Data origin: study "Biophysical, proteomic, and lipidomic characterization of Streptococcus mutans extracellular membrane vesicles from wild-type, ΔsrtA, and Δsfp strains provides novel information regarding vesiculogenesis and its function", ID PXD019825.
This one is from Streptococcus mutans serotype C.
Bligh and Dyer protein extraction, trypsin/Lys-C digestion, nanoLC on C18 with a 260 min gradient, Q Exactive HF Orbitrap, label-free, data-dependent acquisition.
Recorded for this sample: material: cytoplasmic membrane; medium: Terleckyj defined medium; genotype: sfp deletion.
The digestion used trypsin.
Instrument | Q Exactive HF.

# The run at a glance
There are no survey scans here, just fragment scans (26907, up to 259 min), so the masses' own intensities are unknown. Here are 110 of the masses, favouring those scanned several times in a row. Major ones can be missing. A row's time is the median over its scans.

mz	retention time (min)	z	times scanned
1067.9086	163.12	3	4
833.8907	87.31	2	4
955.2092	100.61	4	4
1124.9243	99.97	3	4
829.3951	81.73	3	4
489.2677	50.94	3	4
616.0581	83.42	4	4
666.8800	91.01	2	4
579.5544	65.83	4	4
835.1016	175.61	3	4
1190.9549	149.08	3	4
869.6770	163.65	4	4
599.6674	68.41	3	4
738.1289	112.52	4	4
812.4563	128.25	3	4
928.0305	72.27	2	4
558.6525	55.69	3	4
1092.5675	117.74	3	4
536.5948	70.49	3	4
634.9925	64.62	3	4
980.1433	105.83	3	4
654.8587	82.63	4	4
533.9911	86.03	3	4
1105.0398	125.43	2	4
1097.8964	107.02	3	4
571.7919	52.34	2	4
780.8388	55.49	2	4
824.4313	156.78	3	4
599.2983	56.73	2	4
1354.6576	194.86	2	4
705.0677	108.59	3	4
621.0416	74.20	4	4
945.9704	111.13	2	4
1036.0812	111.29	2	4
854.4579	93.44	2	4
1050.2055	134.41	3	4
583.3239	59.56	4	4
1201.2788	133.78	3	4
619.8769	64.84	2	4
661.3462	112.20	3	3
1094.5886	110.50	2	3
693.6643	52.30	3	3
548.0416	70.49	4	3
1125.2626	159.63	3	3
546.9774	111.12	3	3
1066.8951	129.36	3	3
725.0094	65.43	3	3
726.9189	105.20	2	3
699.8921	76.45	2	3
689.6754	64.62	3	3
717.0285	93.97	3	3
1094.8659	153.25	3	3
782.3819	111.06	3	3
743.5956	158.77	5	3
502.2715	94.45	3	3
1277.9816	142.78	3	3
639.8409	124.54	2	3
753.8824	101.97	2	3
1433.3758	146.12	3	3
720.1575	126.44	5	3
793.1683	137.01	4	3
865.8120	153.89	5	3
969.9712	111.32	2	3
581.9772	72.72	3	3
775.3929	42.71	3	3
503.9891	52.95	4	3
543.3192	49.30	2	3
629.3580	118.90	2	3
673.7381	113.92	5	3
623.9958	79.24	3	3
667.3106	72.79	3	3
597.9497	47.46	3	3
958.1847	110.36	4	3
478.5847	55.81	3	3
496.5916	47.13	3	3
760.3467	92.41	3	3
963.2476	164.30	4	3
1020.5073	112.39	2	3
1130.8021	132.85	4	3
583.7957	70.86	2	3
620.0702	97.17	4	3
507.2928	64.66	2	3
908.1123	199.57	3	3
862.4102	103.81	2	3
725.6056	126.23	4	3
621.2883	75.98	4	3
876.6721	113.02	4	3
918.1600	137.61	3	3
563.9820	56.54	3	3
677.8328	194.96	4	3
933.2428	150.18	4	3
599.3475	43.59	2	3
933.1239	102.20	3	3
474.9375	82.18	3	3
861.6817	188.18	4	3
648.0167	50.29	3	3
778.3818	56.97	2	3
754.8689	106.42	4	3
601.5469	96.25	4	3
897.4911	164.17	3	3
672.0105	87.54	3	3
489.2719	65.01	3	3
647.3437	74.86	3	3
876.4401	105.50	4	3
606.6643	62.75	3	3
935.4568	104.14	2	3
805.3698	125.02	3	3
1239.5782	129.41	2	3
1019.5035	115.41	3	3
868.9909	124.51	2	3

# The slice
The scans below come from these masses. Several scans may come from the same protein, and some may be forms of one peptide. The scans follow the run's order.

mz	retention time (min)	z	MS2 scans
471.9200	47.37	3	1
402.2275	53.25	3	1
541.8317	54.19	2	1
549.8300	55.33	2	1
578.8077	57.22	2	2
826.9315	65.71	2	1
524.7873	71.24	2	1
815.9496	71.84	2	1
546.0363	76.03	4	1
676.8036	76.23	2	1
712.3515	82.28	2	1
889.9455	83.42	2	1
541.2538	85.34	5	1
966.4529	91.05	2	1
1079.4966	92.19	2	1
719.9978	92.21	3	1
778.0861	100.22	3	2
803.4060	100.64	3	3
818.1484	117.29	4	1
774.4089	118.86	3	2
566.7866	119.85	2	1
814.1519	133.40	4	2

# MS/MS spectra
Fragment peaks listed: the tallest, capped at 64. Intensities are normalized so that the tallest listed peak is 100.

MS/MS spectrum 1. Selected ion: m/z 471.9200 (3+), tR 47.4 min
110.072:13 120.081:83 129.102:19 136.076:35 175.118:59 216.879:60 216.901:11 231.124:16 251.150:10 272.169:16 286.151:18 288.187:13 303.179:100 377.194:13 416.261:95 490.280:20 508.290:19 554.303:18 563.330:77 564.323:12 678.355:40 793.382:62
Hits:
- EKHLIDDFIQR - 99%
From: RgpFc protein (rgpF, Q8DUS1)
Annotation:
immonium H: 110.07
immonium F: 120.08
y1: 175.12
int HL: 251.15
y2-NH3: 286.15
y2: 303.18
b3-H2O: 377.19
y3: 416.26
b4-H2O: 490.28
b4: 508.29
y4: 563.33
y5: 678.36
y6: 793.38

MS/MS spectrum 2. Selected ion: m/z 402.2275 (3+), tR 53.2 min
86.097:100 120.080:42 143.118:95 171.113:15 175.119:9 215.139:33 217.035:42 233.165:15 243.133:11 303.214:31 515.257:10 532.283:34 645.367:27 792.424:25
Hits:
- GLELFINDKR - 99%
From: TcaA 4th domain-containing protein (SMU_502, Q8DVI6)
Annotation:
immonium L/I: 86.10
immonium F: 120.08
a2: 143.12
b2: 171.11
y1: 175.12
int LE-CO: 215.14
int LE: 243.13
y2: 303.21
y4-NH3: 515.26
y4: 532.28
y5: 645.37

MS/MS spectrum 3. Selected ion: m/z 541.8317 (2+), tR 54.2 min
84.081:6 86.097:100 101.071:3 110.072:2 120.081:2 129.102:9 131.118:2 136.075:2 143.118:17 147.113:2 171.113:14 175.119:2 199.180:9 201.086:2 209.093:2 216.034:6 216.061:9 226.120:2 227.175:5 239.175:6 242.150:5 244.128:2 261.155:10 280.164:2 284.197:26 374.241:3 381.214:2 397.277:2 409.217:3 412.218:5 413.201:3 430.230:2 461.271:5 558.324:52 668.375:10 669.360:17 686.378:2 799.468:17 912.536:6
Hits:
- GLILQPSLNK - 99%
From: Eep protein-like protein (SMU_1784c, Q8DSJ8)
Annotation:
immonium K-NH3: 84.08
immonium L/I: 86.10
immonium Q: 101.07
y1-H2O: 129.10
a2: 143.12
y1: 147.11
b2: 171.11
int LI-CO: 199.18
int QP: 226.12
int LI: 227.18
int LQ: 242.15
y2-NH3: 244.13
y2: 261.16
b3: 284.20
y3: 374.24
b4: 397.28
int PSLN: 412.22
y4: 461.27
y5: 558.32
y6-H2O: 668.38
y6-NH3: 669.36
y6: 686.38
y7: 799.47

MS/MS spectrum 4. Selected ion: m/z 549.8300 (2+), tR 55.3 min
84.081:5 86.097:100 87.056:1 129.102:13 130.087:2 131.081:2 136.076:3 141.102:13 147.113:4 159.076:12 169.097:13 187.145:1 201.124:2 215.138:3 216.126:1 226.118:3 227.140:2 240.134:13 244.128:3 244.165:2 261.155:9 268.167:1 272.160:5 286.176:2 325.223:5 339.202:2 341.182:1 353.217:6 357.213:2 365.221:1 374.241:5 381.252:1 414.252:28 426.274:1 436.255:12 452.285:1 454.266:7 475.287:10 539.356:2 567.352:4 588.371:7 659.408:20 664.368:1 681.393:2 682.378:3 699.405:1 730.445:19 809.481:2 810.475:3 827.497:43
Hits:
- TGIPAALTLNK - 99%
From: Eep protein-like protein (SMU_1784c, Q8DSJ8)
Annotation:
immonium K-NH3: 84.08
immonium L/I: 86.10
immonium N: 87.06
y1-H2O: 129.10
y1-NH3: 130.09
a2: 131.08
int PA-CO: 141.10
y1: 147.11
b2: 159.08
int PA: 169.10
int LT-CO: 187.15
int LT: 215.14
int PAA: 240.13
y2-NH3: 244.13
a3: 244.17
y2: 261.16
int GIP: 268.17
b3: 272.16
y5-NH3^2: 286.18
int GIPA: 339.20
int IPAA: 353.22
y3-NH3: 357.21
y3: 374.24
y8^2: 414.25
int PAALT: 454.27
y4: 475.29
int PAALTL: 567.35
y5: 588.37
y6: 659.41
y7: 730.45
y8-H2O: 809.48
y8-NH3: 810.48
y8: 827.50

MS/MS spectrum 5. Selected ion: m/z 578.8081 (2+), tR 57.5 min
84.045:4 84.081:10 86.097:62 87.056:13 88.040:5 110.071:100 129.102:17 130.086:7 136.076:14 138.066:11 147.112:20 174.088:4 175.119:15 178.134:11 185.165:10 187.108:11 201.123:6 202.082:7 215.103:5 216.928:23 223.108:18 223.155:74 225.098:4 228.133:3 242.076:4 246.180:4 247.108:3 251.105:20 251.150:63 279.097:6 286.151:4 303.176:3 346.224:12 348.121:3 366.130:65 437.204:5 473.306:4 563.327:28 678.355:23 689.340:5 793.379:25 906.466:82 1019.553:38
Against scan 1, the neutral mass is about 257.14 Da lighter. The peaks in common include that scan's y1, y2, y4, y5 and y6. Moved by the same mass: that scan's b4 to 251.15 (b2 here).
Hits:
- HLIDDFIQR - 99%
From: RgpFc protein (rgpF, Q8DUS1)
Annotation:
immonium Q-NH3: 84.05
immonium L/I: 86.10
immonium D: 88.04
immonium H: 110.07
y1: 175.12
a2: 223.16
b2: 251.15
y2-NH3: 286.15
y2: 303.18
b3-H2O: 346.22
y4: 563.33
y5: 678.36
y6: 793.38
y7: 906.47
y8: 1019.55

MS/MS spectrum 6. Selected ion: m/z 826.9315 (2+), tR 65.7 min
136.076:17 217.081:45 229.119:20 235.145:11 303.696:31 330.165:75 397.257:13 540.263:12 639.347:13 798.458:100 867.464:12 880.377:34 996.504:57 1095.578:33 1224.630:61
Hits:
- TDLVEVELDNGAHLK - 99%
From: Alkyl hydroperoxide reductase subunit F (ahpF, A0AAX1K4L4)
Annotation:
b2: 217.08
int DL: 229.12
b3: 330.17
y3: 397.26
b5-H2O: 540.26
y6: 639.35
y8: 867.46
y9: 996.50
y10: 1095.58
y11: 1224.63

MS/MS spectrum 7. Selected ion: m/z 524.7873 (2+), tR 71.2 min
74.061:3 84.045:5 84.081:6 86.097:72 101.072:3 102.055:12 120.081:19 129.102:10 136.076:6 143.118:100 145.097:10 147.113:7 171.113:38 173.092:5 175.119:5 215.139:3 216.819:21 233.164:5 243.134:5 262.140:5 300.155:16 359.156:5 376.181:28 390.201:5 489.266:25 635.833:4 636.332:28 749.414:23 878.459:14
Relative to scan 2, this peptide measures about 156.10 Da lighter. Recurring here: scan 2's b2. Shifted by that mass: scan 2's y2 to 147.11 (y1 here), y4 to 376.18 (y3 here), y5 to 489.27 (y4 here).
Hits:
- GLELFINDK - 99%
From: TcaA 4th domain-containing protein (SMU_502, Q8DVI6)
Annotation:
immonium E-H2O: 84.05
immonium K-NH3: 84.08
immonium L/I: 86.10
immonium E: 102.06
immonium F: 120.08
y1-H2O: 129.10
a2: 143.12
y1: 147.11
b2: 171.11
int LE-CO: 215.14
int LE: 243.13
y2: 262.14
b3: 300.16
y3-NH3: 359.16
y3: 376.18
int ELF: 390.20
y4: 489.27
y5: 636.33
y6: 749.41
y7: 878.46

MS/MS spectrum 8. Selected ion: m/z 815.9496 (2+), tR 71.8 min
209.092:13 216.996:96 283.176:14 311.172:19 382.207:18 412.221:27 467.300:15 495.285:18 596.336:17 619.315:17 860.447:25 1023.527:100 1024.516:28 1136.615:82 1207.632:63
Hits:
- LGGPVAIYQLSNTAAR - 90%
From: Eep protein-like protein (SMU_1784c, Q8DSJ8)
Annotation:
int GGPV: 311.17
b6: 495.29
y6: 619.32
y8: 860.45
y9: 1023.53
y10: 1136.62
y11: 1207.63

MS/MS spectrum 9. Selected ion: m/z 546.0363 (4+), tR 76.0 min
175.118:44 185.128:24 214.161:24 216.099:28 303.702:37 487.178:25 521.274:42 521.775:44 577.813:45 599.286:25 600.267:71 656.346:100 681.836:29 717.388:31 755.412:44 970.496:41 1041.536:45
Hits:
- NEDQLLSNIIASQVESHKR - 90%
From: tRNA N6-adenosine threonylcarbamoyltransferase (tsaD, Q8DVT0)
Annotation:
y1: 175.12
int IA: 185.13
a2: 216.10
b4: 487.18
y9^2: 521.27
y9^2 13C: 521.78
y10^2: 577.81
b5: 600.27
y5: 656.35
y6: 755.41
y8: 970.50
y9: 1041.54

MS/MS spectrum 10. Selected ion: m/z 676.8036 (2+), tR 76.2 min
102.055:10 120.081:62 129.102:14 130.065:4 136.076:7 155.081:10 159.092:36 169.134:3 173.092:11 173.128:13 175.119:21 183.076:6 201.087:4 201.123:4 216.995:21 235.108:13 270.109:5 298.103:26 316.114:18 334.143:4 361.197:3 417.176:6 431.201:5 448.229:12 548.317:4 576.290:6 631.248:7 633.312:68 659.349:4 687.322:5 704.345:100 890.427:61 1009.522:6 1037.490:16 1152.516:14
Hits:
- EADFWAGQSWR - 99%
From: RgpFc protein (rgpF, Q8DUS1)
Annotation:
a1: 102.06
immonium F: 120.08
immonium W: 159.09
a2: 173.09
y1: 175.12
b2-H2O: 183.08
b2: 201.09
b3-H2O: 298.10
b3: 316.11
y2: 361.20
y3-NH3: 431.20
y3: 448.23
y4: 576.29
b5-H2O: 631.25
y5: 633.31
y6-NH3: 687.32
y6: 704.35
y7: 890.43
y8: 1037.49
y9: 1152.52

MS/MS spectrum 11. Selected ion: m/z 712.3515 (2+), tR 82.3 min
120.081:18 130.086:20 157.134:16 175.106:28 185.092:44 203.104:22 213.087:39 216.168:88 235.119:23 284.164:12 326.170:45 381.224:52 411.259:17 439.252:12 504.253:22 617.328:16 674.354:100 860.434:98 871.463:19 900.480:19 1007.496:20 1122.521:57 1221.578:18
Hits:
- TTVDFWGLTNNR - 99%
From: RgpFc protein (rgpF, Q8DUS1)
Annotation:
immonium F: 120.08
a2: 175.11
b2-H2O: 185.09
b2: 203.10
b3-H2O: 284.16
y4: 504.25
y5: 617.33
y6: 674.35
y7: 860.43
y8: 1007.50
y9: 1122.52
y10: 1221.58

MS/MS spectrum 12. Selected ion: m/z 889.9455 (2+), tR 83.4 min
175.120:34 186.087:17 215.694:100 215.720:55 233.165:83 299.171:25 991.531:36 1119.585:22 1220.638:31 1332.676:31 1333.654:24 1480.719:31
Hits:
- NALEMTQTQAANLFAR - 90%
From: HIT family protein (IGS65_005810, A0AAX1K104)
Annotation:
y1: 175.12
b2: 186.09
b3: 299.17
y9: 991.53
y10: 1119.59
y11: 1220.64
y13: 1480.72

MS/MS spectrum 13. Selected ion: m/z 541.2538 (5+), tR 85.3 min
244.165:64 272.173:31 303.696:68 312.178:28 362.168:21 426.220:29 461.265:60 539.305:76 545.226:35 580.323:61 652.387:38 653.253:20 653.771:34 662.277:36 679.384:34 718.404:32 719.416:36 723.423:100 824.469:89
Hits:
- EDASHMLHADFSYYNPTAILNHR - 90%
From: RgpFc protein (rgpF, Q8DUS1)
Annotation:
y2: 312.18
y3: 426.22
y8^2: 461.27
y4: 539.31
b10-H2O^2: 545.23
y5: 652.39
b12-H2O^2: 662.28
y6: 723.42
y7: 824.47

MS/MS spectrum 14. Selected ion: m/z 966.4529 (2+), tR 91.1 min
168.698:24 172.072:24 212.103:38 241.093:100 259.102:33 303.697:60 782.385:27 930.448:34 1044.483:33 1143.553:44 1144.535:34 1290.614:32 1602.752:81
Hits:
- GNSAPNTFVDFNYMGGIK - 90%
From: RgpFc protein (rgpF, Q8DUS1)
Annotation:
b2: 172.07
int PN: 212.10
b3-H2O: 241.09
b3: 259.10
y7: 782.39
y9: 1044.48
y10: 1143.55
y11: 1290.61
y14: 1602.75

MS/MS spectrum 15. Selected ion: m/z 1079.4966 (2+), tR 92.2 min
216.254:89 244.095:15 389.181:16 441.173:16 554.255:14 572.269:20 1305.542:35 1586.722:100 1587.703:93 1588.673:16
Hits:
- DGATNIPAIFAAGDC[Carbamidomethyl]TDSAYK - 60%
From: Alkyl hydroperoxide reductase subunit F (ahpF, A0AAX1K4L4), if the peptide is right
Annotation:
b3: 244.10
b5-H2O: 441.17
b6-H2O: 554.26
b6: 572.27
y12: 1305.54
y15: 1586.72

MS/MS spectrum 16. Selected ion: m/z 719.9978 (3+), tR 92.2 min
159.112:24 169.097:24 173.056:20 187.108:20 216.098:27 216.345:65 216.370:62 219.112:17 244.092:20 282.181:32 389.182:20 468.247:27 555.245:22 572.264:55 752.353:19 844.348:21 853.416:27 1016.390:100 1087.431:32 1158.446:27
Hits:
- DGATNIPAIFAAGDC[Carbamidomethyl]TDSAYK - 90%
From: Alkyl hydroperoxide reductase subunit F (ahpF, A0AAX1K4L4)
Annotation:
int PA: 169.10
b2: 173.06
a3: 216.10
int FA: 219.11
b3: 244.09
int IPA: 282.18
y4: 468.25
b6-NH3: 555.25
b6: 572.26
y7: 844.35
y9: 1016.39
y10: 1087.43

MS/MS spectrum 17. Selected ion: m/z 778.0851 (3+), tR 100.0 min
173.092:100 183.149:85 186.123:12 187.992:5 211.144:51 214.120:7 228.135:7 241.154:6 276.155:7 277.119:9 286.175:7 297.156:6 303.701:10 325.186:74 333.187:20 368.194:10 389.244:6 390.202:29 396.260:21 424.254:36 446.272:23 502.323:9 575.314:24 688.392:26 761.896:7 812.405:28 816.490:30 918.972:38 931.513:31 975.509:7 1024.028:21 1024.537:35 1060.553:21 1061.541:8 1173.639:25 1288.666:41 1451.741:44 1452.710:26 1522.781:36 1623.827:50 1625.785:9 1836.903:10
Hits:
- TALPINVTAYDLEDKLEITGR - 99%
From: Eep protein-like protein (SMU_1784c, Q8DSJ8)
Annotation:
b2: 173.09
int LP-CO: 183.15
int NV-CO: 186.12
int LP: 211.14
int NV: 214.12
int IN: 228.14
b3: 286.18
int PIN: 325.19
y3: 333.19
int PINV: 424.25
y4: 446.27
y5: 575.31
y6: 688.39
y13^2: 761.90
y14^2: 812.41
y7: 816.49
y16^2: 918.97
y8: 931.51
y17^2: 975.51
y18^2: 1024.03
y18^2 13C: 1024.54
y9: 1060.55
y10: 1173.64
y11: 1288.67
y12: 1451.74
y13: 1522.78
y14: 1623.83
y16: 1836.90

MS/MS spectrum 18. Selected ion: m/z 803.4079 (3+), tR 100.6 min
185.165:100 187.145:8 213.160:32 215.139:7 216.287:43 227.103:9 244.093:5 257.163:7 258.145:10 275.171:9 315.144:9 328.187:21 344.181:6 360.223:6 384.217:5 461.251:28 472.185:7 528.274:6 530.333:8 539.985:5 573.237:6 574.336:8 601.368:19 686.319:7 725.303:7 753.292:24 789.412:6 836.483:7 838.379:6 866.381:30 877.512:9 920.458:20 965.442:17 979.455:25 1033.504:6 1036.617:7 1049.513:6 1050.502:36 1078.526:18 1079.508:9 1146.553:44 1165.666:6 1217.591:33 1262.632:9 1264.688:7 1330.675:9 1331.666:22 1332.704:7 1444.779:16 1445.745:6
Hits:
- IVDAWNEHLIAPEMNTLWQK - 99%
From: RgpFc protein (rgpF, Q8DUS1)
Annotation:
a2: 185.17
int TL-CO: 187.15
b2: 213.16
int TL: 215.14
int PE: 227.10
int NE: 244.09
y2-NH3: 258.15
y2: 275.17
int WQ: 315.14
b3: 328.19
y3: 461.25
int PEMN: 472.19
y4: 574.34
int PEMNTL: 686.32
y6: 789.41
y7: 920.46
b8: 965.44
y8: 1049.51
b9: 1078.53
y9: 1146.55
y10: 1217.59
b11: 1262.63
y11: 1330.68

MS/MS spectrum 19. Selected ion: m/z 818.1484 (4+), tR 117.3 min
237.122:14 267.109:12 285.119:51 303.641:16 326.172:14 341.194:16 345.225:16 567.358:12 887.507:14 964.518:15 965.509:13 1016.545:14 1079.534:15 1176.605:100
Hits:
- NSTYPIDLIVSHM[Oxidation]SEINYPDFSYLLGHK - 60%
From: RgpFc protein (rgpF, Q8DUS1), if the peptide is right
Annotation:
b3-H2O: 285.12
int PID: 326.17
y3: 341.19
y5: 567.36
y8: 964.52
y9: 1079.53
y10: 1176.61

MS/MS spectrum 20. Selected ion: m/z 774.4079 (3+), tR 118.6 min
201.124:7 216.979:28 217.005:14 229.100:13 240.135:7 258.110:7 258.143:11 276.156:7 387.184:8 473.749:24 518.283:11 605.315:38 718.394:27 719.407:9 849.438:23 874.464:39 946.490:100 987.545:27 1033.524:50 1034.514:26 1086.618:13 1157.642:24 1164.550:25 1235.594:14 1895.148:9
Hits:
- VKEFLQEIVAMSPMISLEEK - 99%
From: Alkyl hydroperoxide reductase subunit F (ahpF, A0AAX1K4L4)
Annotation:
int IS: 201.12
int PM: 229.10
int QE: 258.11
y2-H2O: 258.14
y2: 276.16
y3-H2O: 387.18
y8^2: 473.75
y4: 518.28
y5: 605.32
y6: 718.39
y7: 849.44
b7: 874.46
y8: 946.49
b8: 987.55
y9: 1033.52
b9: 1086.62
b10: 1157.64
y10: 1164.55
y11: 1235.59

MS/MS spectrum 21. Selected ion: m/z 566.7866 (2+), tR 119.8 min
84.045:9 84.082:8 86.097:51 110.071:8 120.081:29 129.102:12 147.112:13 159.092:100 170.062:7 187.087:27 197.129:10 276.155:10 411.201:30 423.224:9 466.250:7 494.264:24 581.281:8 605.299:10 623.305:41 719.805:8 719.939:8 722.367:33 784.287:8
Hits:
- [Gln->pyro-Glu]-QLWVEAFEK - 99%
From: TcaA 4th domain-containing protein (SMU_502, Q8DVI6)
Annotation:
a1: 84.05
immonium K-NH3: 84.08
immonium L/I: 86.10
immonium F: 120.08
y1-H2O: 129.10
y1: 147.11
immonium W: 159.09
a2: 197.13
y2: 276.16
b3: 411.20
y3: 423.22
y4: 494.26
y5-H2O: 605.30
y5: 623.31
y6: 722.37

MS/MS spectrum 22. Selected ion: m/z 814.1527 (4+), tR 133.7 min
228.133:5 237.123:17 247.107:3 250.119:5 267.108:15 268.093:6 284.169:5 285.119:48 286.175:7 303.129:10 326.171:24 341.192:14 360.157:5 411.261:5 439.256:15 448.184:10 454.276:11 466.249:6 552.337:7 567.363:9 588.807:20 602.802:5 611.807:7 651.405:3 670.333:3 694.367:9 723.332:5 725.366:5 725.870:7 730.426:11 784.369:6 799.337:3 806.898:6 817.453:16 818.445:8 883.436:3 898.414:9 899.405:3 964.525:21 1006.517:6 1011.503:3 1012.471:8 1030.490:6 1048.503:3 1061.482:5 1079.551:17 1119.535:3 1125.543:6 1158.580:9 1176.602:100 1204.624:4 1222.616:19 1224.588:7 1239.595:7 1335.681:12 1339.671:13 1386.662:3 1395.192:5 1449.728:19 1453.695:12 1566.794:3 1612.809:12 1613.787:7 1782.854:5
Hits:
- NSTYPIDLIVSHMSEINYPDFSYLLGHK - 99%
From: RgpFc protein (rgpF, Q8DUS1)
Annotation:
int IN: 228.13
y2: 284.17
b3-H2O: 285.12
b3: 303.13
int PID: 326.17
y3: 341.19
int PDF: 360.16
int PIDL: 439.26
b4-H2O: 448.18
y4: 454.28
int PIDLI: 552.34
y5: 567.36
y10^2: 588.81
int PIDLIV: 651.41
y11^2: 670.33
int PDFSYL: 723.33
y6: 730.43
y7: 817.45
y15-NH3^2: 883.44
y8: 964.53
b18-H2O^2: 1030.49
y9: 1079.55
y10-H2O: 1158.58
y10: 1176.60
y11: 1339.67
y12: 1453.70
y13: 1566.79
y15: 1782.85

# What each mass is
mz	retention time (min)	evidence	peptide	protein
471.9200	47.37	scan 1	EKHLIDDFIQR	rgpF
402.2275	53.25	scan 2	GLELFINDKR	TcaA 4th domain-containing protein (Q8DVI6)
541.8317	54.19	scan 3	GLILQPSLNK	Eep protein-like protein (Q8DSJ8)
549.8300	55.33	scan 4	TGIPAALTLNK	Eep protein-like protein (Q8DSJ8)
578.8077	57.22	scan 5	HLIDDFIQR	rgpF
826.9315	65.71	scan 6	TDLVEVELDNGAHLK	ahpF
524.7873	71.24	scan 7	GLELFINDK	TcaA 4th domain-containing protein (Q8DVI6)
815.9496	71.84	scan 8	LGGPVAIYQLSNTAAR	Eep protein-like protein (Q8DSJ8)
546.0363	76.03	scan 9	NEDQLLSNIIASQVESHKR	tsaD
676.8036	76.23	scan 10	EADFWAGQSWR	rgpF
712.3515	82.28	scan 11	TTVDFWGLTNNR	rgpF
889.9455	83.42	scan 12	NALEMTQTQAANLFAR	HIT family protein (A0AAX1K104)
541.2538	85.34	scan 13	EDASHMLHADFSYYNPTAILNHR	rgpF
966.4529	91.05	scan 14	GNSAPNTFVDFNYMGGIK	rgpF
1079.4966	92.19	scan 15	DGATNIPAIFAAGDC[Carbamidomethyl]TDSAYK (uncertain)	ahpF, if the peptide is right
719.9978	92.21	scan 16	DGATNIPAIFAAGDC[Carbamidomethyl]TDSAYK	ahpF
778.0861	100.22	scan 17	TALPINVTAYDLEDKLEITGR	Eep protein-like protein (Q8DSJ8)
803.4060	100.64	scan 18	IVDAWNEHLIAPEMNTLWQK	rgpF
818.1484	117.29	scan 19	NSTYPIDLIVSHM[Oxidation]SEINYPDFSYLLGHK (uncertain)	rgpF, if the peptide is right
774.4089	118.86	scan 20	VKEFLQEIVAMSPMISLEEK	ahpF
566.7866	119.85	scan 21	[Gln->pyro-Glu]-QLWVEAFEK	TcaA 4th domain-containing protein (Q8DVI6)
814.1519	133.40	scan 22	NSTYPIDLIVSHMSEINYPDFSYLLGHK	rgpF

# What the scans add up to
- Scans 1, 5, 10, 11, 13, 14, 18 and 22: 8 peptides of RgpFc protein (rgpF, Q8DUS1). These scans cover residues 52-62, 115-126, 196-218, 244-271, 376-386, 426-445 and 539-556 of its 583 residues. Scan 19 may belong here too.
- Scans 2, 7 and 21: 3 peptides of TcaA 4th domain-containing protein (SMU_502, Q8DVI6). These scans cover residues 96-104 and 268-277 of its 566 residues.
- Scans 3, 4, 8 and 17: 4 peptides of Eep protein-like protein (SMU_1784c, Q8DSJ8). These scans cover residues 80-90, 107-127 and 315-340 of its 419 residues.
- Scans 6, 16 and 20: 3 peptides of Alkyl hydroperoxide reductase subunit F (ahpF, A0AAX1K4L4). These scans cover residues 37-56, 292-306 and 467-487 of its 510 residues. Scan 15 may belong here too.